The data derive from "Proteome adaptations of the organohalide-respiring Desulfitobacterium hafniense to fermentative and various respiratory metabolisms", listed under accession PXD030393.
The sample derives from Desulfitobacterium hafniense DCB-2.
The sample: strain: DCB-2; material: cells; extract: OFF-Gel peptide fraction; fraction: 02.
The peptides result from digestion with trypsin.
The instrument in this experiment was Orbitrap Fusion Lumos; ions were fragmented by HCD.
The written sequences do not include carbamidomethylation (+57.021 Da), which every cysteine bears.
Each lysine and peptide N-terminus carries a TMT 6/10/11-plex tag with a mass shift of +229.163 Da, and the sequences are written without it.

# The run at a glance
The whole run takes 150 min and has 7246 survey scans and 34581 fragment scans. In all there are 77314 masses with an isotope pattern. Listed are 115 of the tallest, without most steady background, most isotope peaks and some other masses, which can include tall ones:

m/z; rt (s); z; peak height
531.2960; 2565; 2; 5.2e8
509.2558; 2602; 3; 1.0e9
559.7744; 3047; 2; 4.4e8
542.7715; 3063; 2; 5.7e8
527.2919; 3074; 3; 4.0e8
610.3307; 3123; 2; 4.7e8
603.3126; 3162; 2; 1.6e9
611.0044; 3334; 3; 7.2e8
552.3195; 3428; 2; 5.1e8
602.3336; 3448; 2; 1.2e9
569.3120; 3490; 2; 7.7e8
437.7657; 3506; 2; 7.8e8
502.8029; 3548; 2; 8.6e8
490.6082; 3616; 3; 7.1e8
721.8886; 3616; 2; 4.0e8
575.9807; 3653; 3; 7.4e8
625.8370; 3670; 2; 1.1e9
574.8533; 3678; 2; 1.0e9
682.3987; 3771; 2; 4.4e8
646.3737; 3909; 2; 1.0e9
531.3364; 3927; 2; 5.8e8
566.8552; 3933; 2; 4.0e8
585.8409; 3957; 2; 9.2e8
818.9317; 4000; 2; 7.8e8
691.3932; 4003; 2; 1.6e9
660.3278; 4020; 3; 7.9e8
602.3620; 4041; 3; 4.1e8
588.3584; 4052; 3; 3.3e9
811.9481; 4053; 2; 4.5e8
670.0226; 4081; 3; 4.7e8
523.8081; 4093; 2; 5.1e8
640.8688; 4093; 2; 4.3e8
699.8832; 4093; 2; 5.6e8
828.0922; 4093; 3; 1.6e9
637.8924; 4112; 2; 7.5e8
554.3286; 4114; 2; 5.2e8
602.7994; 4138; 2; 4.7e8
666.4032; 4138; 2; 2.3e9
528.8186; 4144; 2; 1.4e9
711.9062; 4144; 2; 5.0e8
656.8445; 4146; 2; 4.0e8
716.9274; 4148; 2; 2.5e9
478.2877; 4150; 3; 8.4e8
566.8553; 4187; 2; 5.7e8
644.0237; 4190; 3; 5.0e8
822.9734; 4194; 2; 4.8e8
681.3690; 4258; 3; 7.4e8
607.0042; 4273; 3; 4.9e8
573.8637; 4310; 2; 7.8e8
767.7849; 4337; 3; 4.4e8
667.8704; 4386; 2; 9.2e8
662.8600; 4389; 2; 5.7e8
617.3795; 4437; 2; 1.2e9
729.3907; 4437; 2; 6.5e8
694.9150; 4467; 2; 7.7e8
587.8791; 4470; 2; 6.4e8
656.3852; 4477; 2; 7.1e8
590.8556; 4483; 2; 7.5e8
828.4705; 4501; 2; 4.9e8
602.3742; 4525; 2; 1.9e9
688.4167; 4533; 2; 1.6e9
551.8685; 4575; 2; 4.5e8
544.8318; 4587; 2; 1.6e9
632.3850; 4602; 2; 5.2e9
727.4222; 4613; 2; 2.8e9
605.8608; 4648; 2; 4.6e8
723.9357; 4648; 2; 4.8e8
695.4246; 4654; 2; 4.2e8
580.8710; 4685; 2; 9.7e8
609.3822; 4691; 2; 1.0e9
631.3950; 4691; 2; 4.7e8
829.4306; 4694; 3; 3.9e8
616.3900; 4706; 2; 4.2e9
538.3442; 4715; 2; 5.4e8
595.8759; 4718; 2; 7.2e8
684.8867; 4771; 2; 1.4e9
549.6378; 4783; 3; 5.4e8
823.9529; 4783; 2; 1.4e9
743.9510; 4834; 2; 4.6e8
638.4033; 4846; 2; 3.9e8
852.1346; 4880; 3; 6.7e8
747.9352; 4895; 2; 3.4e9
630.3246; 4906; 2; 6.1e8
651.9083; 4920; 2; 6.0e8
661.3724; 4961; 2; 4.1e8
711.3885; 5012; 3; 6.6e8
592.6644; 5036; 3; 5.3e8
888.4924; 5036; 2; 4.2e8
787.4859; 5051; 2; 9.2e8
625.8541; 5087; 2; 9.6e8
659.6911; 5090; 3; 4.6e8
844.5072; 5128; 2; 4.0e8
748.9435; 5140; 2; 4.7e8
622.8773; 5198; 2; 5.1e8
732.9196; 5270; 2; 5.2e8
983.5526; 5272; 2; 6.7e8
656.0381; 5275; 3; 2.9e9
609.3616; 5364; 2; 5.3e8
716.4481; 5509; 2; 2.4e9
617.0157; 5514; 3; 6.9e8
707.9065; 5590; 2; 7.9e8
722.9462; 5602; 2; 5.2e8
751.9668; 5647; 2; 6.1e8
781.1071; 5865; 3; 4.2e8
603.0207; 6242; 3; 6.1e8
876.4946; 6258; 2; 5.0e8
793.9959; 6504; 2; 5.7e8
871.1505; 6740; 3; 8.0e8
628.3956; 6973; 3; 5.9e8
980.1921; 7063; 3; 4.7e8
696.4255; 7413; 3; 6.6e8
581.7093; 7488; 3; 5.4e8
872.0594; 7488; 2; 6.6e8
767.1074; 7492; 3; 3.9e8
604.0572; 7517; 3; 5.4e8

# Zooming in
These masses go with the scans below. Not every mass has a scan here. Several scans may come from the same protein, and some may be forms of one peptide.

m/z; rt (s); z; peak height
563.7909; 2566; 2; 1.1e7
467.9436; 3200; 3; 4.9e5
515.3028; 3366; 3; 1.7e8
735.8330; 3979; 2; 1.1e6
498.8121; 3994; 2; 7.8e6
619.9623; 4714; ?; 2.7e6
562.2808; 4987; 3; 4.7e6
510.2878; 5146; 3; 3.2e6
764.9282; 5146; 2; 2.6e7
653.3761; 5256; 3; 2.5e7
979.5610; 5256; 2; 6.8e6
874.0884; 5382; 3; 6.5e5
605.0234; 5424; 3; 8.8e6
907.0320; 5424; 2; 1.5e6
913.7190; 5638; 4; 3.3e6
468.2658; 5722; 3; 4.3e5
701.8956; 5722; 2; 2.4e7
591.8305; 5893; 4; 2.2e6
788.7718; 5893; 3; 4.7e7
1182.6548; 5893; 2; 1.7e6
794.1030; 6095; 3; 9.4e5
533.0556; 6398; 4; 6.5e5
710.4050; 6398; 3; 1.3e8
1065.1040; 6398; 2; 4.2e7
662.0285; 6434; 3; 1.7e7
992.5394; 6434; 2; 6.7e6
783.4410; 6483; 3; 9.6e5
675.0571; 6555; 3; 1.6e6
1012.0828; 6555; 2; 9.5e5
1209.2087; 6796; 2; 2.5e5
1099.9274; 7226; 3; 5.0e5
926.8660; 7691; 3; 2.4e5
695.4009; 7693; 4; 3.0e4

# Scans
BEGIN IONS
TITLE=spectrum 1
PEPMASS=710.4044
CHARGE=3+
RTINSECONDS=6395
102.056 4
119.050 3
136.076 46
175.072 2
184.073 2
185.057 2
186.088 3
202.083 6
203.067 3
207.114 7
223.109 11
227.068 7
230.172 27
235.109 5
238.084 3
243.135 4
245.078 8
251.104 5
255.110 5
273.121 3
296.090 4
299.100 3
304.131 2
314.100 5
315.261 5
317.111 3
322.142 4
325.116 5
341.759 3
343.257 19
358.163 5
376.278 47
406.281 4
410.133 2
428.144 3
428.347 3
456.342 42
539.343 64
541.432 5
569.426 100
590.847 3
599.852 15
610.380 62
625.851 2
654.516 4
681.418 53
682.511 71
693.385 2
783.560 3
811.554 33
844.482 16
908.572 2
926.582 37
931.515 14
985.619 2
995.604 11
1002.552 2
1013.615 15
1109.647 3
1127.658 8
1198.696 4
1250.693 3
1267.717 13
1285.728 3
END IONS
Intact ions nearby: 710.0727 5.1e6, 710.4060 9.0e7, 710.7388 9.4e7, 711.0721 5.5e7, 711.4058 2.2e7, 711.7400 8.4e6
Putative peptide: LLLIEDSNASYAAYK (0.99)
Fragment matches: 102.056 (immonium E), 136.076 (immonium Y), 175.072 (DS-CO internal), 184.073 (SN-H2O internal), 185.057 (DS-H2O internal), 186.088 (NA internal), 202.083 (SN internal), 203.067 (DS internal), 207.114 (YA-CO internal), 223.109 (SY-CO internal), 227.068 (ED-H2O internal), 230.172 (tag ion), 235.109 (YA internal), 243.135 (IE internal), 245.078 (ED internal), 251.104 (SY internal), 255.110 (SNA-H2O internal), 273.121 (SNA internal), 299.100 (DSN-H2O internal), 304.131 (ASY-H2O internal), 315.261 (a1), 317.111 (DSN internal), 322.142 (ASY internal), 343.257 (b1), 358.163 (IED internal), 376.278 (y1), 428.347 (a2), 456.342 (b2), 539.343 (y2), 541.432 (a3), 569.426 (b3), 610.380 (y3), 654.516 (a4), 681.418 (y4), 682.511 (b4), 783.560 (a5), 811.554 (b5), 844.482 (y5), 908.572 (b6-H2O), 926.582 (b6), 931.515 (y6), 985.619 (a7), 995.604 (b7-H2O), 1002.552 (y7), 1013.615 (b7), 1109.647 (b8-H2O), 1127.658 (b8), 1198.696 (b9), 1267.717 (b10-H2O), 1285.728 (b10)

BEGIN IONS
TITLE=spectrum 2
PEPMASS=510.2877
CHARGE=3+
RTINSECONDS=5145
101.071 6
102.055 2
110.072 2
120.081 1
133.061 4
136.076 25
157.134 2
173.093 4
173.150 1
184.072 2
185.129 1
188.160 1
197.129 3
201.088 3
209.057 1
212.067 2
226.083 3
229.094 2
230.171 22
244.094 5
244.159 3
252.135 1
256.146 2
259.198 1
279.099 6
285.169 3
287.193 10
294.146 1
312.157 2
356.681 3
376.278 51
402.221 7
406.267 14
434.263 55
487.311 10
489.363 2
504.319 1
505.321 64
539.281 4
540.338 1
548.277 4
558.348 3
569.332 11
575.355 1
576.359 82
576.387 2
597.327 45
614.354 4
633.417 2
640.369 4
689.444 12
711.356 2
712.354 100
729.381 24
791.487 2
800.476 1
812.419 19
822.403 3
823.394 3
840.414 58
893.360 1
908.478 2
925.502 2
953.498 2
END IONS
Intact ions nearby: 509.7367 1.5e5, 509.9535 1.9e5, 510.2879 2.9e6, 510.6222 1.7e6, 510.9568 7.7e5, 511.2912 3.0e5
Putative peptide: GFYDQLAEK (0.99)
Fragment matches: 101.071 (immonium Q), 102.055 (immonium E), 120.081 (immonium F), 136.076 (immonium Y), 157.134 (LA-CO internal), 173.093 (AE-CO internal), 185.129 (LA internal), 201.088 (AE internal), 230.171 (tag ion), 244.094 (DQ internal), 244.159 (y2-H2O^2), 259.198 (a1), 279.099 (YD internal), 287.193 (b1), 376.278 (y1), 406.267 (a2), 434.263 (b2), 487.311 (y2-H2O), 505.321 (y2), 558.348 (y3-H2O), 569.332 (a3), 576.359 (y3), 597.327 (b3), 689.444 (y4), 712.354 (b4), 800.476 (y5-NH3), 812.419 (a5), 822.403 (b5-H2O), 823.394 (b5-NH3), 840.414 (b5), 925.502 (a6), 953.498 (b6)

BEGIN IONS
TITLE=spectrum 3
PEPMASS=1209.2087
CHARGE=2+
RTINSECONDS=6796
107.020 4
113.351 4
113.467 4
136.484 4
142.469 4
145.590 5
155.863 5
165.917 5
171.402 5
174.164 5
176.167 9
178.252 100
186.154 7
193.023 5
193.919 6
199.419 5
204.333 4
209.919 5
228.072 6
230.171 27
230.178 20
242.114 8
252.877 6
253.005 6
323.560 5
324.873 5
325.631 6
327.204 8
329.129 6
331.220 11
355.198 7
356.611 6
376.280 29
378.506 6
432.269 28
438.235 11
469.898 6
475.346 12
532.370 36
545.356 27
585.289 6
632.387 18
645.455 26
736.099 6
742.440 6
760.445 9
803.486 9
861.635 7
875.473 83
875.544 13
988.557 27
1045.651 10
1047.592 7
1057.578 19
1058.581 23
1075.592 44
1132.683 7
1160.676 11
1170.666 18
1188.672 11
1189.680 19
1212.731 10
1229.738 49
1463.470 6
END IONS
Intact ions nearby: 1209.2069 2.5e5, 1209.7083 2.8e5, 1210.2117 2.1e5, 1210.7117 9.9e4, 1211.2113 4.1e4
Putative peptide: TTLSQDISIPSGLTELGVK (0.99)
Fragment matches: 230.171 (tag ion), 242.114 (PSG internal), 331.220 (b1), 355.198 (IPSG internal), 376.280 (y1), 432.269 (b2), 475.346 (y2), 532.370 (y3), 545.356 (b3), 585.289 (PSGLTE internal), 632.387 (b4), 645.455 (y4), 742.440 (b5-H2O), 760.445 (b5), 875.473 (b6), 875.544 (y6), 988.557 (b7), 1045.651 (y8), 1047.592 (a8), 1057.578 (b8-H2O), 1058.581 (b8-H2O isotope), 1075.592 (b8), 1132.683 (y9), 1160.676 (a9), 1170.666 (b9-H2O), 1188.672 (b9), 1229.738 (y10)

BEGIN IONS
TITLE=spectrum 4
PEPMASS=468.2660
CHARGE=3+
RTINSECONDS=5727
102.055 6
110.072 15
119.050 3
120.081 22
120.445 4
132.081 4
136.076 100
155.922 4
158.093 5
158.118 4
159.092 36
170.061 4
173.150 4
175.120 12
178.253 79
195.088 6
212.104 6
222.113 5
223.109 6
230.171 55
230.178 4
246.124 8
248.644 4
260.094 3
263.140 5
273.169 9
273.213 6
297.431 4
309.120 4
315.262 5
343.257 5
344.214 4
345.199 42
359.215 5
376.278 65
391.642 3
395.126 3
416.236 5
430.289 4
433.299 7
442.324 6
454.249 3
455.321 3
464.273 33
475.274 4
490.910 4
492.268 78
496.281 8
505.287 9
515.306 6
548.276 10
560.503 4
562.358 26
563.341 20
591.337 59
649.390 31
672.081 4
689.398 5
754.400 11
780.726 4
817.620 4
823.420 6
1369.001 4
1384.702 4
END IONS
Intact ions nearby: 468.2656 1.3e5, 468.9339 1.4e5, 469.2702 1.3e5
Putative peptide: DFVYSWK (0.98)
Fragment matches: 120.081 (immonium F), 136.076 (immonium Y), 159.092 (immonium W), 230.171 (tag ion), 263.140 (VY internal), 273.169 (y2-NH3^2), 345.199 (b1), 376.278 (y1), 464.273 (a2), 492.268 (b2), 562.358 (y2), 563.341 (a3), 591.337 (b3), 649.390 (y3), 754.400 (b4), 823.420 (b5-H2O)

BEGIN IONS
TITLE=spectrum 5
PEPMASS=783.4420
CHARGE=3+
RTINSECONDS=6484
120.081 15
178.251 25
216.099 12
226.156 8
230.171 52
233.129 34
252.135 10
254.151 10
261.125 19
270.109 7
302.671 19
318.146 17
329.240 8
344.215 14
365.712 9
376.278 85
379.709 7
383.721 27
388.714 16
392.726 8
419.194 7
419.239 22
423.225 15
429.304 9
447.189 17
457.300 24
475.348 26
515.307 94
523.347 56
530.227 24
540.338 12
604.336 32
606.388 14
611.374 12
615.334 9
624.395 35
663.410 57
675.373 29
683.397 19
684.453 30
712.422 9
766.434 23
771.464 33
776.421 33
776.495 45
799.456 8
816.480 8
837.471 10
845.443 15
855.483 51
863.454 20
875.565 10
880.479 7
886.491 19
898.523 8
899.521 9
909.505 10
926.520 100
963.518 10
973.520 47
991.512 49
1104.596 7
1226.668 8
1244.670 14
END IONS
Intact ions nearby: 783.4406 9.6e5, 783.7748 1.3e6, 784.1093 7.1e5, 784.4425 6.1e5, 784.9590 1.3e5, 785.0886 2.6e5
Putative peptide: VADPATAAPYGETVLGMVK (0.99)
Fragment matches: 230.171 (tag ion), 318.146 (PYG internal), 329.240 (b1), 376.278 (y1), 447.189 (PYGE internal), 475.348 (y2), 515.307 (b3), 606.388 (y3), 663.410 (y4), 683.397 (b5), 766.434 (b6-H2O), 776.495 (y5), 837.471 (b7-H2O), 855.483 (b7), 875.565 (y6), 898.523 (a8), 926.520 (b8)

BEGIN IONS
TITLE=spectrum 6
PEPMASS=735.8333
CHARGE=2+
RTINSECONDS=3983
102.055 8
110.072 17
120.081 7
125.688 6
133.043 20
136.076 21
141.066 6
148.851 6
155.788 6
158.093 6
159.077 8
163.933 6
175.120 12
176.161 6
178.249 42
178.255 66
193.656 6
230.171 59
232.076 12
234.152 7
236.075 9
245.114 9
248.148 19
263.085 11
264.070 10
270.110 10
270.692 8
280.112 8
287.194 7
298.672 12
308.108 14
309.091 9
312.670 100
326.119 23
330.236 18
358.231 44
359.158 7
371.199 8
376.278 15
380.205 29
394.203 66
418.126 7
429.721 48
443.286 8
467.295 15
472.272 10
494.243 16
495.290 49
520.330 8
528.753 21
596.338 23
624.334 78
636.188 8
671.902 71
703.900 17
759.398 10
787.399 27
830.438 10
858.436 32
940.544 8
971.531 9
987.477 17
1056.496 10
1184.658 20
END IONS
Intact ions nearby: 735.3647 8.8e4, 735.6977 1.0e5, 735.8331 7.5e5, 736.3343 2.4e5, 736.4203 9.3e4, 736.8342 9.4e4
Putative peptide: GAHEYAESACF (0.99)
Fragment matches: 102.055 (immonium E), 110.072 (immonium H), 120.081 (immonium F), 133.043 (immonium C(cam)), 136.076 (immonium Y), 141.066 (SA-H2O internal), 159.077 (SA internal), 230.171 (tag ion), 232.076 (AC internal), 287.194 (b1), 308.108 (y2-H2O), 326.119 (y2), 330.236 (a2), 358.231 (b2), 359.158 (AESA internal), 394.203 (b5^2), 429.721 (b6^2), 467.295 (a3), 494.243 (b7^2), 495.290 (b3), 528.753 (b8-H2O^2), 596.338 (a4), 624.334 (b4), 759.398 (a5), 787.399 (b5), 830.438 (a6), 858.436 (b6), 987.477 (b7), 1056.496 (b8-H2O)

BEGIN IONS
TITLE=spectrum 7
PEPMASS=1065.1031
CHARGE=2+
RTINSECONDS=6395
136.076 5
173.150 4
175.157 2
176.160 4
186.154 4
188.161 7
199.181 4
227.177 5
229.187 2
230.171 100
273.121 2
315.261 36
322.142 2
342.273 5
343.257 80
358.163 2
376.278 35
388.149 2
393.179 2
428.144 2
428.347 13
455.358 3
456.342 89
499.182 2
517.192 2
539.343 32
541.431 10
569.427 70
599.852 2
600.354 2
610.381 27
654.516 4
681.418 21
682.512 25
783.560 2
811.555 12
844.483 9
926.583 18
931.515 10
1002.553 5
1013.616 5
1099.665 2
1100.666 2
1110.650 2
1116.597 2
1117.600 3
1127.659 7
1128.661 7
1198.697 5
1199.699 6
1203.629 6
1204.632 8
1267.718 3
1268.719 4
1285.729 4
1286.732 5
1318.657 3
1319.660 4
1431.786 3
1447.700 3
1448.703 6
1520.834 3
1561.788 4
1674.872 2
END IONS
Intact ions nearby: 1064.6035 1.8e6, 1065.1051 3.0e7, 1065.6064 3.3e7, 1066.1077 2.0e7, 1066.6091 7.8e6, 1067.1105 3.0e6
The same neutral mass as scan 1, at another charge and at about the same time. Shared peaks include scan 1's b10, y1, y2, y3, y4, y5, y6 and y7.
Putative peptide: LLLIEDSNASYAAYK (0.99)
Fragment matches: 136.076 (immonium Y), 199.181 (LL-CO internal), 227.177 (LL internal), 230.171 (tag ion), 273.121 (SNA internal), 315.261 (a1), 322.142 (ASY internal), 343.257 (b1), 358.163 (IED internal), 376.278 (y1), 388.149 (DSNA internal), 393.179 (ASYA internal), 428.347 (a2), 456.342 (b2), 539.343 (y2), 541.431 (a3), 569.427 (b3), 610.381 (y3), 654.516 (a4), 681.418 (y4), 682.512 (b4), 783.560 (a5), 811.555 (b5), 844.483 (y5), 926.583 (b6), 931.515 (y6), 1002.553 (y7), 1013.616 (b7), 1099.665 (a8), 1100.666 (a8 isotope), 1116.597 (y8), 1117.600 (y8 isotope), 1127.659 (b8), 1128.661 (b8 isotope), 1198.697 (b9), 1199.699 (b9 isotope), 1203.629 (y9), 1204.632 (y9 isotope), 1267.718 (b10-H2O), 1285.729 (b10), 1286.732 (b10 isotope), 1318.657 (y10), 1319.660 (y10 isotope), 1447.700 (y11), 1448.703 (y11 isotope)

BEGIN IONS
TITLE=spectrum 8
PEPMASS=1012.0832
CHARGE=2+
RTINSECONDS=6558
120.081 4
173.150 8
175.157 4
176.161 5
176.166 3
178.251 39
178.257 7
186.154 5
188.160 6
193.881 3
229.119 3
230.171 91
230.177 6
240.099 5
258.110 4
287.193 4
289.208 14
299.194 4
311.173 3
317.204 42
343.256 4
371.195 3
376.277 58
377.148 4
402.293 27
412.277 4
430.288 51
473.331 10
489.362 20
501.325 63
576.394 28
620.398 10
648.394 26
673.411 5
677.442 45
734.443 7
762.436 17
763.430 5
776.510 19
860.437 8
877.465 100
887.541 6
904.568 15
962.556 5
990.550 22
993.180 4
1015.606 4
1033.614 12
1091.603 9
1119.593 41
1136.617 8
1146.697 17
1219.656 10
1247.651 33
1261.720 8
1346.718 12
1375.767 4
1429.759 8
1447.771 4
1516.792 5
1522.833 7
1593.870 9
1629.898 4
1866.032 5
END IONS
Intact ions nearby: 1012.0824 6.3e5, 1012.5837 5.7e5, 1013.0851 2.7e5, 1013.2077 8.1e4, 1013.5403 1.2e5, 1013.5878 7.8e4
Putative peptide: SLAFNDLEQVTSLK (0.99)
Fragment matches: 120.081 (immonium F), 229.119 (DL internal), 230.171 (tag ion), 240.099 (EQ-H2O internal), 258.110 (EQ internal), 289.208 (a1), 317.204 (b1), 371.195 (LEQ internal), 376.277 (y1), 377.148 (FND internal), 402.293 (a2), 412.277 (b2-H2O), 430.288 (b2), 473.331 (a3), 489.362 (y2), 501.325 (b3), 576.394 (y3), 620.398 (a4), 648.394 (b4), 677.442 (y4), 734.443 (a5), 762.436 (b5), 776.510 (y5), 860.437 (b6-NH3), 877.465 (b6), 887.541 (y6-NH3), 904.568 (y6), 962.556 (a7), 990.550 (b7), 1015.606 (y7-H2O), 1033.614 (y7), 1091.603 (a8), 1119.593 (b8), 1146.697 (y8), 1219.656 (a9), 1247.651 (b9), 1261.720 (y9), 1346.718 (b10), 1375.767 (y10), 1429.759 (b11-H2O), 1447.771 (b11), 1516.792 (b12-H2O), 1522.833 (y11), 1593.870 (y12)

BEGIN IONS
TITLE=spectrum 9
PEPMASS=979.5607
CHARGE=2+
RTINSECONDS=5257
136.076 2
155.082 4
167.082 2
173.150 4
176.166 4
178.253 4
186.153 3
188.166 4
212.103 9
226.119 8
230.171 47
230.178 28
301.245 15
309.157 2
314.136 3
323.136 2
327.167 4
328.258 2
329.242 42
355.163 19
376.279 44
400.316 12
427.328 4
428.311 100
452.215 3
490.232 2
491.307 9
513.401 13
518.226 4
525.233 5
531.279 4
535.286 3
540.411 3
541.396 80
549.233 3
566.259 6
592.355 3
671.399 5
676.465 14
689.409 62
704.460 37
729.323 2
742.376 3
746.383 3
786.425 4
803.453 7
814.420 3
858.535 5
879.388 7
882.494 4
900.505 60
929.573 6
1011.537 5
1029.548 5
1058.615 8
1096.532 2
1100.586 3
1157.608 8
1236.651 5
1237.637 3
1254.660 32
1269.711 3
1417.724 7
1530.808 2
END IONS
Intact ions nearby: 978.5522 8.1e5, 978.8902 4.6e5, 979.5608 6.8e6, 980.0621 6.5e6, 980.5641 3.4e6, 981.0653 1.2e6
Putative peptide: VVIYPGAEPNPTDK (0.99)
Fragment matches: 136.076 (immonium Y), 155.082 (PG internal), 212.103 (PN internal), 226.119 (PGA internal), 230.171 (tag ion), 301.245 (a1), 309.157 (PNP internal), 314.136 (PTD internal), 329.242 (b1), 355.163 (PGAE internal), 376.279 (y1), 400.316 (a2), 428.311 (b2), 452.215 (PGAEP internal), 491.307 (y2), 513.401 (a3), 525.233 (PNPTD internal), 541.396 (b3), 566.259 (PGAEPN internal), 592.355 (y3), 671.399 (y4-H2O), 676.465 (a4), 689.409 (y4), 704.460 (b4), 786.425 (y5-NH3), 803.453 (y5), 858.535 (b6), 882.494 (y6-H2O), 900.505 (y6), 929.573 (b7), 1011.537 (y7-H2O), 1029.548 (y7), 1058.615 (b8), 1100.586 (y8), 1157.608 (y9), 1236.651 (y10-H2O), 1237.637 (y10-NH3), 1254.660 (y10), 1269.711 (b10), 1417.724 (y11), 1530.808 (y12)

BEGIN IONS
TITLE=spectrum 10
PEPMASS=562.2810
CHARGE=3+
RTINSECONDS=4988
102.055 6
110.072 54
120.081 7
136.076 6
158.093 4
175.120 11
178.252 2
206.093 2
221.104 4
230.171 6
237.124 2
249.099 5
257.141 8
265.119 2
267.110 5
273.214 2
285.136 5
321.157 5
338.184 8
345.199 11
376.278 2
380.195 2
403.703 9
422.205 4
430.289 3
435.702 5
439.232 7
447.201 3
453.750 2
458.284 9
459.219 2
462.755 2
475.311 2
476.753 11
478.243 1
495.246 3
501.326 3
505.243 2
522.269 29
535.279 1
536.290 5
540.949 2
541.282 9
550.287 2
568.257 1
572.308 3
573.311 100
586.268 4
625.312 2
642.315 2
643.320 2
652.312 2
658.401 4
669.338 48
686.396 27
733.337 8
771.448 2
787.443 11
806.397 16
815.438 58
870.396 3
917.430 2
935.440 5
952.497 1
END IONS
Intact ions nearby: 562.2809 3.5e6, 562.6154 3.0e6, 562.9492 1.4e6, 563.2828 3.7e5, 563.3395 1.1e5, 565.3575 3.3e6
Putative peptide: DLDIEHFM[+15.9949]TYR (0.99)
Fragment matches: 102.055 (immonium E), 110.072 (immonium H), 120.081 (immonium F), 136.076 (immonium Y), 158.093 (y1-NH3), 175.120 (y1), 230.171 (tag ion), 237.124 (TY-CO internal), 249.099 (EH-H2O internal), 257.141 (HF-CO internal), 265.119 (TY internal), 267.110 (EH internal), 285.136 (HF internal), 321.157 (y2-NH3), 338.184 (y2), 345.199 (b1), 380.195 (IEH internal), 403.703 (y6-CH4SO^2), 422.205 (y3-NH3), 430.289 (a2), 435.702 (y6^2), 439.232 (y3), 458.284 (b2), 476.753 (b6^2), 522.269 (y4-CH4SO), 540.949 (prec-CH4SO^3), 541.282 (b7-H2O^2), 550.287 (b7^2), 568.257 (y4-H2O), 573.311 (b3), 586.268 (y4), 658.401 (a4), 669.338 (y5-CH4SO), 686.396 (b4), 733.337 (y5), 787.443 (a5), 806.397 (y6-CH4SO), 815.438 (b5), 870.396 (y6), 935.440 (y7-CH4SO), 952.497 (b6)

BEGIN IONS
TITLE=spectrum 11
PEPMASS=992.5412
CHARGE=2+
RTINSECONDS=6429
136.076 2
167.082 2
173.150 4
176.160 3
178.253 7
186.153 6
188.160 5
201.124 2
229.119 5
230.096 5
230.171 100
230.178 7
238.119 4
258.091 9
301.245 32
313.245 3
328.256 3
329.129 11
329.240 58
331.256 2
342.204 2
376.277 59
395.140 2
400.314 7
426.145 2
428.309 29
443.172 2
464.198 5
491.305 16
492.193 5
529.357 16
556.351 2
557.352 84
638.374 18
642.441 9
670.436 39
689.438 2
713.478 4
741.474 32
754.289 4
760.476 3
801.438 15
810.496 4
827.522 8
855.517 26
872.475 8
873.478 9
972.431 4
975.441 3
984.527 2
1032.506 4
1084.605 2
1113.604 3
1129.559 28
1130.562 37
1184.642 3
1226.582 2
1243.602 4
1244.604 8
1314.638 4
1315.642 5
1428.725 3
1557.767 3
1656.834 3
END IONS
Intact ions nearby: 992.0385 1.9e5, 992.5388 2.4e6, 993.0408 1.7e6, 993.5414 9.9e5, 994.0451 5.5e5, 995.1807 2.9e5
Putative peptide: VVELANPCAYFDK (0.99)
Fragment matches: 136.076 (immonium Y), 201.124 (VE-CO internal), 229.119 (VE internal), 230.096 (PC-CO internal), 230.171 (tag ion), 258.091 (PC internal), 301.245 (a1), 329.129 (PCA internal), 329.240 (b1), 342.204 (VEL internal), 376.277 (y1), 395.140 (CAY internal), 400.314 (a2), 428.309 (b2), 443.172 (ANPC internal), 491.305 (y2), 492.193 (PCAY internal), 529.357 (a3), 557.352 (b3), 638.374 (y3), 642.441 (a4), 670.436 (b4), 713.478 (a5), 741.474 (b5), 754.289 (PCAYFD internal), 801.438 (y4), 827.522 (a6), 855.517 (b6), 872.475 (y5), 873.478 (y5 isotope), 1032.506 (y6), 1129.559 (y7), 1130.562 (y7 isotope), 1226.582 (y8-NH3), 1243.602 (y8), 1314.638 (y9), 1315.642 (y9 isotope)

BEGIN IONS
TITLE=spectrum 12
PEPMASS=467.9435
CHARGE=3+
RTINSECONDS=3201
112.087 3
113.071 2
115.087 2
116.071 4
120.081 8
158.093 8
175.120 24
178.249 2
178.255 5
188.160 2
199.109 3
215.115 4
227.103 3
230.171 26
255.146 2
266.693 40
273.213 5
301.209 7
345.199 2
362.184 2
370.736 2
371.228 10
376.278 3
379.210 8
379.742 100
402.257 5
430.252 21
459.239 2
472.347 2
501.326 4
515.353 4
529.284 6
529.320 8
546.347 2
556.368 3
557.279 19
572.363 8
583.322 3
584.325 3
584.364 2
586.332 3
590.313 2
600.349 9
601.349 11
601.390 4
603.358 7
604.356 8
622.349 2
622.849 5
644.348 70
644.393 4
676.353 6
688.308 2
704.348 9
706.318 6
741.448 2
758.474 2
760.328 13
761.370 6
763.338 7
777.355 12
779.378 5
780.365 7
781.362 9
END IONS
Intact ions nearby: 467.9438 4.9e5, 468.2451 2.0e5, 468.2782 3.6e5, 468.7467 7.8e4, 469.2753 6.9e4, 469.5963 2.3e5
Putative peptide: AEVDPEKR (0.99)
Fragment matches: 112.087 (immonium R-NH3), 158.093 (y1-NH3), 175.120 (y1), 199.109 (PE-CO internal), 227.103 (PE internal), 230.171 (tag ion), 266.693 (y2^2), 273.213 (a1), 301.209 (b1), 370.736 (y4-H2O^2), 371.228 (y4-NH3^2), 379.742 (y4^2), 402.257 (a2), 430.252 (b2), 501.326 (a3), 515.353 (y2-NH3), 529.320 (b3), 584.364 (PEK internal), 644.348 (b4), 644.393 (y3-NH3), 741.448 (y4-NH3), 758.474 (y4)

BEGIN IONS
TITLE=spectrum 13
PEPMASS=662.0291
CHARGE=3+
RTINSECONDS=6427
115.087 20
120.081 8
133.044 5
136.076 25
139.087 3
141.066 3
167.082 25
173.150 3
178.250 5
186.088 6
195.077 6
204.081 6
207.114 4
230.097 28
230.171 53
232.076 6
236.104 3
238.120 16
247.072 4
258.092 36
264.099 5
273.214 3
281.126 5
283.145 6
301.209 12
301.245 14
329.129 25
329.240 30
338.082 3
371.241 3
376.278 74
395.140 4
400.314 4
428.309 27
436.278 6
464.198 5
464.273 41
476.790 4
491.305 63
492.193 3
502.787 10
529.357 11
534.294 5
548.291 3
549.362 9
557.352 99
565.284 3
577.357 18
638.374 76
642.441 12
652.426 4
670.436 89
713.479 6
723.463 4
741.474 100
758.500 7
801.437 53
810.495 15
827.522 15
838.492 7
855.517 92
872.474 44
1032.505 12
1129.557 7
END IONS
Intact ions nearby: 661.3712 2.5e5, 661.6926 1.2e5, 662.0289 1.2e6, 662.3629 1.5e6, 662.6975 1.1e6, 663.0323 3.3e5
Same neutral mass as scan 11, at another charge and at about the same time. Recurring here: that scan's b6, y1, y2, y3, y4, y5, y6 and y7.
Putative peptide: VVELANPCAYFDK (0.99)
Fragment matches: 120.081 (immonium F), 133.044 (immonium C(cam)), 136.076 (immonium Y), 186.088 (AN internal), 204.081 (CA-CO internal), 230.097 (PC-CO internal), 230.171 (tag ion), 232.076 (CA internal), 258.092 (PC internal), 301.245 (a1), 329.129 (PCA internal), 329.240 (b1), 376.278 (y1), 395.140 (CAY internal), 400.314 (a2), 428.309 (b2), 491.305 (y2), 492.193 (PCAY internal), 529.357 (a3), 557.352 (b3), 565.284 (y7^2), 638.374 (y3), 642.441 (a4), 652.426 (b4-H2O), 670.436 (b4), 713.479 (a5), 723.463 (b5-H2O), 741.474 (b5), 801.437 (y4), 827.522 (a6), 838.492 (b6-NH3), 855.517 (b6), 872.474 (y5), 1032.505 (y6), 1129.557 (y7)

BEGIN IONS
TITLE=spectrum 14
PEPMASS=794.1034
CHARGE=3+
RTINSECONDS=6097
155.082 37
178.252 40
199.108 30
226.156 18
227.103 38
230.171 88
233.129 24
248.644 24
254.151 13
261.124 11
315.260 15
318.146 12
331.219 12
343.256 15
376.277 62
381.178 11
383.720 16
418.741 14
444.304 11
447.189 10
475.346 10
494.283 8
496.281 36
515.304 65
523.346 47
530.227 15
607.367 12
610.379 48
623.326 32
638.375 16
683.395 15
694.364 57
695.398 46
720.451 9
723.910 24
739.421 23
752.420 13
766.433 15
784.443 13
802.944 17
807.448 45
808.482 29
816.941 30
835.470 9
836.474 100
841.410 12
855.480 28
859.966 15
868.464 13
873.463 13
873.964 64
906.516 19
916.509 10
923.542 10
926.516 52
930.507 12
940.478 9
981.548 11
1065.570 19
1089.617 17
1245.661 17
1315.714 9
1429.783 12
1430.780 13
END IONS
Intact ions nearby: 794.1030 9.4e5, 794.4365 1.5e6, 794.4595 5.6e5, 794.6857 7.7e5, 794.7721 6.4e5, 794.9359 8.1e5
Relative to scan 5, the neutral mass is about 31.98 Da heavier. The peaks in common include scan 5's b3, b5, b7, b8, y1 and y2. Moved by the same mass: that scan's y3 to 638.375, y4 to 695.398, y5 to 808.482.
Putative peptide: VADPATAAPYGETVLGM[+31.9898]VK (0.90)
Fragment matches: 230.171 (tag ion), 318.146 (PYG internal), 376.277 (y1), 447.189 (PYGE internal), 475.346 (y2), 515.304 (b3), 638.375 (y3), 683.395 (b5), 695.398 (y4), 766.433 (b6-H2O), 784.443 (b6), 808.482 (y5), 855.480 (b7), 926.516 (b8)

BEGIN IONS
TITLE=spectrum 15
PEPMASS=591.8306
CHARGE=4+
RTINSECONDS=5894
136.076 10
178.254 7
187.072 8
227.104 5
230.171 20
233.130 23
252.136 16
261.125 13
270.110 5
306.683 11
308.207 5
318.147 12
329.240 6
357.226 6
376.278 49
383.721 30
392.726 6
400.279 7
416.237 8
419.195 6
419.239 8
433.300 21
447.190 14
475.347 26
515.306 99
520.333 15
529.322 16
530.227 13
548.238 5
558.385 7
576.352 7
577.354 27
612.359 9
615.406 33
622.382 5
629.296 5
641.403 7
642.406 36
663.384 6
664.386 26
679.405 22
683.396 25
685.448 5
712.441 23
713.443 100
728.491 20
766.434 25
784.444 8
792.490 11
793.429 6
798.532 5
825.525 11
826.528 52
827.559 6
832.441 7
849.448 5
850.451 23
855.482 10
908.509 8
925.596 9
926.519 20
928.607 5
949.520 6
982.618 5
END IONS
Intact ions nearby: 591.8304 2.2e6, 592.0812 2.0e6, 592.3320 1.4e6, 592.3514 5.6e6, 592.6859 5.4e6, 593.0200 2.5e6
Compared with scan 5, the neutral mass is about 15.99 Da heavier. Shared peaks include scan 5's b1, b3, b5, b7, b8, y1 and y2. Moved by the same mass: scan 5's y3 to 622.382, y4 to 679.405, y5 to 792.490.
Putative peptide: VADPATAAPYGETVLGM[+15.9949]VK (0.99)
Fragment matches: 136.076 (immonium Y), 230.171 (tag ion), 318.147 (PYG internal), 329.240 (b1), 376.278 (y1), 400.279 (b2), 447.190 (PYGE internal), 475.347 (y2), 515.306 (b3), 548.238 (PYGET internal), 558.385 (y3-CH4SO), 612.359 (b4), 615.406 (y4-CH4SO), 622.382 (y3), 679.405 (y4), 683.396 (b5), 728.491 (y5-CH4SO), 766.434 (b6-H2O), 784.444 (b6), 792.490 (y5), 827.559 (y6-CH4SO), 855.482 (b7), 908.509 (b8-H2O), 926.519 (b8), 928.607 (y7-CH4SO)
Likely co-fragmented peptide: GEILAIVGESGSGK, 3+, precursor 592.35. Ions: 416.237 (b2), 433.300 (y2), 520.333 (y3), 529.322 (b3), 577.354 (y4), 642.406 (b4), 664.386 (y5), 713.443 (b5), 793.429 (y6), 826.528 (b6), 850.451 (y7), 925.596 (b7), 949.520 (y8), 982.618 (b8)

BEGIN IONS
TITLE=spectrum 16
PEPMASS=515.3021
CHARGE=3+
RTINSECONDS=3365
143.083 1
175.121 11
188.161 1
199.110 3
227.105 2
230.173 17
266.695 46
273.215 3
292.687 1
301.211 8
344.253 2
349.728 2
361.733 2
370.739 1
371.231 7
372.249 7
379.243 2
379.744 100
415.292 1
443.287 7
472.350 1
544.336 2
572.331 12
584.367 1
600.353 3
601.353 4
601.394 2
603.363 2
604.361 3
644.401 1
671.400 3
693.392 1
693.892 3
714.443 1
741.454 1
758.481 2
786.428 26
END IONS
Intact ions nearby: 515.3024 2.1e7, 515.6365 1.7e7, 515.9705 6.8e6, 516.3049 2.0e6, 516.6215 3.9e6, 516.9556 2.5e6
Against scan 12, the neutral mass is about 142.08 Da heavier. Shared peaks include that scan's b1, y1, y2^2, y4 and y4^2. Shifted by that mass: scan 12's b2 to 572.331 (b4 here), b3 to 671.400 (b5 here), b4 to 786.428 (b6 here).
Putative peptide: AAAEVDPEKR (0.99)
Fragment matches: 143.083 (AA internal), 175.121 (y1), 199.110 (PE-CO internal), 227.105 (PE internal), 230.173 (tag ion), 266.695 (y2^2), 273.215 (a1), 301.211 (b1), 344.253 (a2), 370.739 (y4-H2O^2), 371.231 (y4-NH3^2), 372.249 (b2), 379.744 (y4^2), 415.292 (a3), 443.287 (b3), 544.336 (a4), 572.331 (b4), 584.367 (PEK internal), 644.401 (y3-NH3), 671.400 (b5), 741.454 (y4-NH3), 758.481 (y4), 786.428 (b6)

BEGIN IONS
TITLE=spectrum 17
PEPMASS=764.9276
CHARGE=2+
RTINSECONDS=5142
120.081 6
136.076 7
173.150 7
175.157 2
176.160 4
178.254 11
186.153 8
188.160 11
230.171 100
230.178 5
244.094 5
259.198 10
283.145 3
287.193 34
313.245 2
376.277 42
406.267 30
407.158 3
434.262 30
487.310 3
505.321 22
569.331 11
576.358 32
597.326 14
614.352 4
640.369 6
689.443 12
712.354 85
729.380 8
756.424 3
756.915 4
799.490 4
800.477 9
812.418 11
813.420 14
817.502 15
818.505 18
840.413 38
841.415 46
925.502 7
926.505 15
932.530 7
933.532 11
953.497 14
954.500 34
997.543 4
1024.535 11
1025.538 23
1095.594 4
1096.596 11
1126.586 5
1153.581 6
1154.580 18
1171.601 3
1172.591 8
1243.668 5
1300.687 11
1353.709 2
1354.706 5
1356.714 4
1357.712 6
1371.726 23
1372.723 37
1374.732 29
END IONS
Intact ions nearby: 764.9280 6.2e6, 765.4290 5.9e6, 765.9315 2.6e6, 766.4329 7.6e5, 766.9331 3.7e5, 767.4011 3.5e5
The same neutral mass as scan 2, at another charge and at about the same time. Recurring here: that scan's b3, b4, b5, b6, y1, y2, y3 and y4.
Putative peptide: GFYDQLAEK (0.99)
Fragment matches: 120.081 (immonium F), 136.076 (immonium Y), 230.171 (tag ion), 244.094 (DQ internal), 259.198 (a1), 287.193 (b1), 376.277 (y1), 406.267 (a2), 407.158 (YDQ internal), 434.262 (b2), 487.310 (y2-H2O), 505.321 (y2), 569.331 (a3), 576.358 (y3), 597.326 (b3), 689.443 (y4), 712.354 (b4), 799.490 (y5-H2O), 800.477 (y5-NH3), 812.418 (a5), 817.502 (y5), 840.413 (b5), 925.502 (a6), 932.530 (y6), 953.497 (b6), 1024.535 (b7), 1095.594 (y7), 1153.581 (b8)

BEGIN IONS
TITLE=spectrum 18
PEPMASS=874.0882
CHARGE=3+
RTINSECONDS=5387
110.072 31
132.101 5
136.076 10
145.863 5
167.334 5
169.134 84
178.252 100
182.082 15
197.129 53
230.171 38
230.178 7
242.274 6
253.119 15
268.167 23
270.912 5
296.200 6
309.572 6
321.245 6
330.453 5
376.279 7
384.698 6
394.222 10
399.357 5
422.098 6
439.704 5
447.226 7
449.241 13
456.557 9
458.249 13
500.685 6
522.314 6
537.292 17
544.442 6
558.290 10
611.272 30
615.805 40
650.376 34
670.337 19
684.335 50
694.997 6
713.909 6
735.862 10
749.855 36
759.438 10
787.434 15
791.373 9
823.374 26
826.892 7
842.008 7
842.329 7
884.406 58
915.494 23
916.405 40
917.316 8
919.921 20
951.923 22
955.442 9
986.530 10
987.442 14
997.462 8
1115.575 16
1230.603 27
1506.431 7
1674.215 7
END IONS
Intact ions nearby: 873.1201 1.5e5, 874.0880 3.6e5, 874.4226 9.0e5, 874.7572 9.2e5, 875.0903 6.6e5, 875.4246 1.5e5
Putative peptide: SGYLHQAEDHMM[+15.9949]ADAAVVPVAY (0.95)
Fragment matches: 110.072 (immonium H), 136.076 (immonium Y), 169.134 (VP-CO internal), 182.082 (y1), 197.129 (VP internal), 230.171 (tag ion), 253.119 (y2), 268.167 (PVA internal), 296.200 (VVP internal), 394.222 (b5^2), 449.241 (y4), 458.249 (b6^2), 537.292 (b3), 558.290 (b8^2), 615.805 (b9^2), 650.376 (b4), 684.335 (b10^2), 749.855 (b11^2), 759.438 (a5), 787.434 (b5), 823.374 (b12^2), 915.494 (b6), 916.405 (b14^2), 951.923 (b15^2), 986.530 (b7), 987.442 (b16^2), 1115.575 (b8), 1230.603 (b9)

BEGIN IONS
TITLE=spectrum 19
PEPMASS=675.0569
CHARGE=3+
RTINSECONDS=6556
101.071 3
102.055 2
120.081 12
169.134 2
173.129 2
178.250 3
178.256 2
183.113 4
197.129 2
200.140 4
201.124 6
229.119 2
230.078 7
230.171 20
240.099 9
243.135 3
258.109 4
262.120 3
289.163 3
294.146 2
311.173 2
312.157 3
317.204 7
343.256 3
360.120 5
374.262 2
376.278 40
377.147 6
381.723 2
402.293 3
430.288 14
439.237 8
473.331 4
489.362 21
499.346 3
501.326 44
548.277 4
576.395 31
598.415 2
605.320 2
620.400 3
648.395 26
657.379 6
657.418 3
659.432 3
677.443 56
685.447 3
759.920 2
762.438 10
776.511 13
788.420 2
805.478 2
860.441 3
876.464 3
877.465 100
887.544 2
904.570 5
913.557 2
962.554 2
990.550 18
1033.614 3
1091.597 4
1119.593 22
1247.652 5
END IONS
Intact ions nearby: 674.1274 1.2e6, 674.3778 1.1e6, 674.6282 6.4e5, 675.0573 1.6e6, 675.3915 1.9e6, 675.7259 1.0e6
Same neutral mass as scan 8, at another charge and at about the same time. The peaks in common include that scan's b9, y1, y2, y3, y4, y5, y6 and y7.
Putative peptide: SLAFNDLEQVTSLK (0.99)
Fragment matches: 101.071 (immonium Q), 102.055 (immonium E), 120.081 (immonium F), 173.129 (VT-CO internal), 183.113 (VT-H2O internal), 201.124 (VT internal), 229.119 (DL internal), 230.078 (ND internal), 230.171 (tag ion), 240.099 (EQ-H2O internal), 243.135 (LE internal), 258.109 (EQ internal), 262.120 (FN internal), 317.204 (b1), 376.278 (y1), 377.147 (FND internal), 402.293 (a2), 430.288 (b2), 473.331 (a3), 489.362 (y2), 501.326 (b3), 576.395 (y3), 620.400 (a4), 648.395 (b4), 659.432 (y4-H2O), 677.443 (y4), 762.438 (b5), 776.511 (y5), 860.441 (b6-NH3), 877.465 (b6), 887.544 (y6-NH3), 904.570 (y6), 962.554 (a7), 990.550 (b7), 1033.614 (y7), 1091.597 (a8), 1119.593 (b8), 1247.652 (b9)

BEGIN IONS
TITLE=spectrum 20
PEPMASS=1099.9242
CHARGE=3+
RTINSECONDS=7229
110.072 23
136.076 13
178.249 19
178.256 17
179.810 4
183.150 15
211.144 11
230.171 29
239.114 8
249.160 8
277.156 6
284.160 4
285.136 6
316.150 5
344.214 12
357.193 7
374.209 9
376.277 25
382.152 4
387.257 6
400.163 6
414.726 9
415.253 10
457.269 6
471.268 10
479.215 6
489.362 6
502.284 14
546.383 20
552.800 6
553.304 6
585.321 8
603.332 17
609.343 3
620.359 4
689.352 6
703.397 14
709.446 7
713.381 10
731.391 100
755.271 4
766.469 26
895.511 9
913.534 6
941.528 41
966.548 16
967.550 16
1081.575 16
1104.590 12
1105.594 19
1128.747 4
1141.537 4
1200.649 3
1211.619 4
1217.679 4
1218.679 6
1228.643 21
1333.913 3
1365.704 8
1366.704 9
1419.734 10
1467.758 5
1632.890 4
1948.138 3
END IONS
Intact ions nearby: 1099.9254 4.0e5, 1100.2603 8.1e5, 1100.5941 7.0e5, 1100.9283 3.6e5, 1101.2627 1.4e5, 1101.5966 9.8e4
Putative peptide: NASTQPIYLSDVLSLTHFDAEGYGIK (0.99)
Fragment matches: 110.072 (immonium H), 136.076 (immonium Y), 183.150 (PI-CO internal), 211.144 (PI internal), 230.171 (tag ion), 239.114 (TH internal), 249.160 (IY-CO internal), 277.156 (IY internal), 285.136 (HF internal), 316.150 (LSD internal), 344.214 (b1), 374.209 (PIY internal), 376.277 (y1), 387.257 (a2), 400.163 (HFD internal), 415.253 (b2), 479.215 (YLSD internal), 489.362 (y2), 502.284 (b3), 546.383 (y3), 585.321 (b4-H2O), 603.332 (b4), 689.352 (PIYLSD internal), 703.397 (a5), 709.446 (y4), 713.381 (b5-H2O), 731.391 (b5), 766.469 (y5), 895.511 (y6), 913.534 (a7), 941.528 (b7), 966.548 (y7), 967.550 (y7 isotope), 1081.575 (y8), 1104.590 (b8), 1200.649 (b9-NH3), 1211.619 (y9-NH3), 1217.679 (b9), 1218.679 (b9 isotope), 1228.643 (y9), 1365.704 (y10), 1366.704 (y10 isotope), 1419.734 (b11)

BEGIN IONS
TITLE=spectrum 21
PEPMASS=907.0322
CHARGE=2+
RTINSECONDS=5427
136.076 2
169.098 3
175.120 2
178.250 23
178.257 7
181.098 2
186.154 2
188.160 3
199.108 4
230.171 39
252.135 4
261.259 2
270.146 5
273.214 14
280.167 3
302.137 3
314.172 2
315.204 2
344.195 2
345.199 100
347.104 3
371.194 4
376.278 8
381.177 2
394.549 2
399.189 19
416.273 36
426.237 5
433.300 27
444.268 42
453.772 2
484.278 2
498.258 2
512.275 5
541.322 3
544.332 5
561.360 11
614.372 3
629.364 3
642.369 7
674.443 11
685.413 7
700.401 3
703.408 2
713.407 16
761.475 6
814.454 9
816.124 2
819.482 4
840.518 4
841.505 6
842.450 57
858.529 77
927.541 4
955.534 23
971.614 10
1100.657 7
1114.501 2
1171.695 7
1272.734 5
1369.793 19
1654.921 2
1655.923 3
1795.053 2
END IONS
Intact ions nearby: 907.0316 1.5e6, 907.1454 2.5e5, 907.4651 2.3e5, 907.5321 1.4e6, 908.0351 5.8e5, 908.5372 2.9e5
Putative peptide: DVPTAEIPSLQGK (0.99)
Fragment matches: 181.098 (PT-H2O internal), 199.108 (PT internal), 230.171 (tag ion), 252.135 (PTA-H2O internal), 270.146 (PTA internal), 302.137 (TAE internal), 314.172 (AEI internal), 345.199 (b1), 376.278 (y1), 399.189 (PTAE internal), 416.273 (a2), 426.237 (PSLQ internal), 433.300 (y2), 444.268 (b2), 512.275 (PTAEI internal), 541.322 (b3), 544.332 (y3-NH3), 561.360 (y3), 614.372 (a4), 642.369 (b4), 674.443 (y4), 685.413 (a5), 713.407 (b5), 761.475 (y5), 814.454 (a6), 840.518 (y6-H2O), 841.505 (y6-NH3), 842.450 (b6), 858.529 (y6), 927.541 (a7), 955.534 (b7), 971.614 (y7), 1100.657 (y8), 1171.695 (y9), 1272.734 (y10), 1369.793 (y11)

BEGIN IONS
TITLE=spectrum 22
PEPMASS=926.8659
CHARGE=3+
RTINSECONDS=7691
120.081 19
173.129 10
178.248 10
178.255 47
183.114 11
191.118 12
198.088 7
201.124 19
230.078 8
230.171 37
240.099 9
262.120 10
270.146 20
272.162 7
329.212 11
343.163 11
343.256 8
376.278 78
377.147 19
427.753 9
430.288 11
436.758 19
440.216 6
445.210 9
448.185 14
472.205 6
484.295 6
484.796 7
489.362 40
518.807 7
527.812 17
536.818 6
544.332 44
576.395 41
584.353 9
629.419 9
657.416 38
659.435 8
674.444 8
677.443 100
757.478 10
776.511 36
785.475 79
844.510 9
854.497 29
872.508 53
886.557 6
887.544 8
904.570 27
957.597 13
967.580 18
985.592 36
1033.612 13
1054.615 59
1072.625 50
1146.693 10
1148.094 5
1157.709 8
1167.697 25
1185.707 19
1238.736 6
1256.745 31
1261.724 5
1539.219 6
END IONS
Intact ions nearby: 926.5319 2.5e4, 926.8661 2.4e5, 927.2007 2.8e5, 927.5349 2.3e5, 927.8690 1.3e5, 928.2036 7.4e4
Relative to scan 8, this peptide measures about 755.42 Da heavier. Recurring here: scan 8's y2, y3, y4, y5, y6, y7, y8 and y9. Shifted by that mass: that scan's b1 to 1072.625 (b8 here), b2 to 1185.707 (b9 here), b3 to 1256.745 (b10 here).
Putative peptide: LSNLQSLSLAFNDLEQVTSLK (0.99)
Fragment matches: 120.081 (immonium F), 173.129 (SL-CO internal), 183.114 (SL-H2O internal), 201.124 (SL internal), 230.078 (ND internal), 230.171 (tag ion), 262.120 (FN internal), 272.162 (SLA internal), 343.163 (NDL internal), 343.256 (b1), 376.278 (y1), 377.147 (FND internal), 430.288 (b2), 448.185 (AFND internal), 472.205 (NDLE internal), 489.362 (y2), 544.332 (b3), 576.395 (y3), 629.419 (a4), 657.416 (b4), 659.435 (y4-H2O), 677.443 (y4), 757.478 (a5), 776.511 (y5), 785.475 (b5), 844.510 (a6), 854.497 (b6-H2O), 872.508 (b6), 886.557 (y6-H2O), 887.544 (y6-NH3), 904.570 (y6), 957.597 (a7), 967.580 (b7-H2O), 985.592 (b7), 1033.612 (y7), 1054.615 (b8-H2O), 1072.625 (b8), 1146.693 (y8), 1157.709 (a9), 1167.697 (b9-H2O), 1185.707 (b9), 1238.736 (b10-H2O), 1256.745 (b10), 1261.724 (y9)

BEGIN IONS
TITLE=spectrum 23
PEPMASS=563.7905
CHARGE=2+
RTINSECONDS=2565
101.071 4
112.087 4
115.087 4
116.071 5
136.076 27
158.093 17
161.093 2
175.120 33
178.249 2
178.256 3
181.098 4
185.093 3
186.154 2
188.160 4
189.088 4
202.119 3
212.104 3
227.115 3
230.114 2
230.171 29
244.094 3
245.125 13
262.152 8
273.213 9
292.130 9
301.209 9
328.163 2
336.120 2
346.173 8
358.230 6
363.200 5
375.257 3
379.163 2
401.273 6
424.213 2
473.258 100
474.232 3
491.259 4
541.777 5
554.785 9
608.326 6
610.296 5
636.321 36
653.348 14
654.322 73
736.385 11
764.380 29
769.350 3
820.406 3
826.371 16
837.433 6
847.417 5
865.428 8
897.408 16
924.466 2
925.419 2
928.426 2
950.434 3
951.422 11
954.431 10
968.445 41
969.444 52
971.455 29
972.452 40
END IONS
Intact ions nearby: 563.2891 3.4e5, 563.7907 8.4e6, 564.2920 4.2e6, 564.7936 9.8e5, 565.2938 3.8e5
Putative peptide: AGDYQTSR (0.99)
Fragment matches: 101.071 (immonium Q), 112.087 (immonium R-NH3), 136.076 (immonium Y), 158.093 (y1-NH3), 161.093 (TS-CO internal), 175.120 (y1), 189.088 (TS internal), 202.119 (QT-CO internal), 212.104 (QT-H2O internal), 230.114 (QT internal), 230.171 (tag ion), 245.125 (y2-NH3), 262.152 (y2), 273.213 (a1), 292.130 (YQ internal), 301.209 (b1), 336.120 (GDY internal), 346.173 (y3-NH3), 358.230 (b2), 363.200 (y3), 473.258 (b3), 474.232 (y4-NH3), 491.259 (y4), 554.785 (prec-H2O^2), 608.326 (a4), 636.321 (b4), 654.322 (y5), 736.385 (a5), 764.380 (b5), 769.350 (y6), 826.371 (y7), 837.433 (a6), 847.417 (b6-H2O), 865.428 (b6)

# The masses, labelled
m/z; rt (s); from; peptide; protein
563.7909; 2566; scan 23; AGDYQTSR; Extracellular solute-binding protein family 5 (B8FZX8)
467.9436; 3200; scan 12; AEVDPEKR; Extracellular solute-binding protein family 5 (B8FZX8)
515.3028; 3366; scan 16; AAAEVDPEKR; Extracellular solute-binding protein family 5 (B8FZX8)
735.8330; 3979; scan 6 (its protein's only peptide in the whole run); GAHEYAESACF; Prevent-host-death family protein (B8FS52) (rests on one peptide)
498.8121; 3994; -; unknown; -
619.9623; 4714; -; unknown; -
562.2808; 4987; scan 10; DLDIEHFM[+15.9949]TYR; Prevent-host-death family protein (B8FT50)
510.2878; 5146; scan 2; GFYDQLAEK; Ig domain protein (B8FWI4)
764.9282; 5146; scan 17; GFYDQLAEK; Ig domain protein (B8FWI4)
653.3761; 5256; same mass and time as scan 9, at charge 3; VVIYPGAEPNPTDK; Iron-containing alcohol dehydrogenase (B8FUT5)
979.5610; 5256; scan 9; VVIYPGAEPNPTDK; Iron-containing alcohol dehydrogenase (B8FUT5)
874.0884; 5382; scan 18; SGYLHQAEDHMM[+15.9949]ADAAVVPVAY; Extracellular solute-binding protein family 5 (B8FZX8)
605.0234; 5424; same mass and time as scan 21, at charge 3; DVPTAEIPSLQGK; Extracellular solute-binding protein family 5 (B8FZX8)
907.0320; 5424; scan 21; DVPTAEIPSLQGK; Extracellular solute-binding protein family 5 (B8FZX8)
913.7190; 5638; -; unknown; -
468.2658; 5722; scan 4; DFVYSWK; Extracellular solute-binding protein family 5 (B8FZX8)
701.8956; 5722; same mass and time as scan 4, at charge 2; DFVYSWK; Extracellular solute-binding protein family 5 (B8FZX8)
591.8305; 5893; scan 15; VADPATAAPYGETVLGM[+15.9949]VK; Extracellular solute-binding protein family 5 (B8FZX8)
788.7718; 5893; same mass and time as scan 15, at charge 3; VADPATAAPYGETVLGM[+15.9949]VK; Extracellular solute-binding protein family 5 (B8FZX8)
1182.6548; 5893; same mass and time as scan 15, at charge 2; VADPATAAPYGETVLGM[+15.9949]VK; Extracellular solute-binding protein family 5 (B8FZX8)
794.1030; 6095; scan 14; VADPATAAPYGETVLGM[+31.9898]VK; Extracellular solute-binding protein family 5 (B8FZX8)
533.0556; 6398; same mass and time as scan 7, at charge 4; LLLIEDSNASYAAYK; Extracellular solute-binding protein family 5 (B8FZX8)
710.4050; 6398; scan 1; LLLIEDSNASYAAYK; Extracellular solute-binding protein family 5 (B8FZX8)
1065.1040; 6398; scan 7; LLLIEDSNASYAAYK; Extracellular solute-binding protein family 5 (B8FZX8)
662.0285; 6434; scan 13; VVELANPCAYFDK; Extracellular solute-binding protein family 5 (B8FZX8)
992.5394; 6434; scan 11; VVELANPCAYFDK; Extracellular solute-binding protein family 5 (B8FZX8)
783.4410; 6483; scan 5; VADPATAAPYGETVLGMVK; Extracellular solute-binding protein family 5 (B8FZX8)
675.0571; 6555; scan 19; SLAFNDLEQVTSLK; Ig domain protein (B8FWI4)
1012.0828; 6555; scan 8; SLAFNDLEQVTSLK; Ig domain protein (B8FWI4)
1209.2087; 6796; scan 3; TTLSQDISIPSGLTELGVK; Iron-containing alcohol dehydrogenase (B8FUT5)
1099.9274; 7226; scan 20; NASTQPIYLSDVLSLTHFDAEGYGIK; Ig domain protein (B8FWI4)
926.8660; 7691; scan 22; LSNLQSLSLAFNDLEQVTSLK; Ig domain protein (B8FWI4)
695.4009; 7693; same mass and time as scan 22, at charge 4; LSNLQSLSLAFNDLEQVTSLK; Ig domain protein (B8FWI4)

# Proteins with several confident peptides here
- Scans 1, 4, 5, 7, 11, 12, 13, 14, 15, 16, 18, 21 and 23: 9 peptides of Extracellular solute-binding protein family 5 (Dhaf_3016, B8FZX8). These scans cover residues 118-124, 126-144, 168-180, 247-261, 270-282, 436-443 and 483-514 of its 545 residues.
- Scans 2, 8, 17, 19, 20 and 22: 4 peptides of Ig domain protein (Dhaf_4481, B8FWI4). These scans cover residues 496-521, 553-573 and 618-626 of its 637 residues.
- Scans 3 and 9: 2 peptides of Iron-containing alcohol dehydrogenase (Dhaf_0514, B8FUT5). These scans cover residues 66-79 and 332-350 of its 387 residues.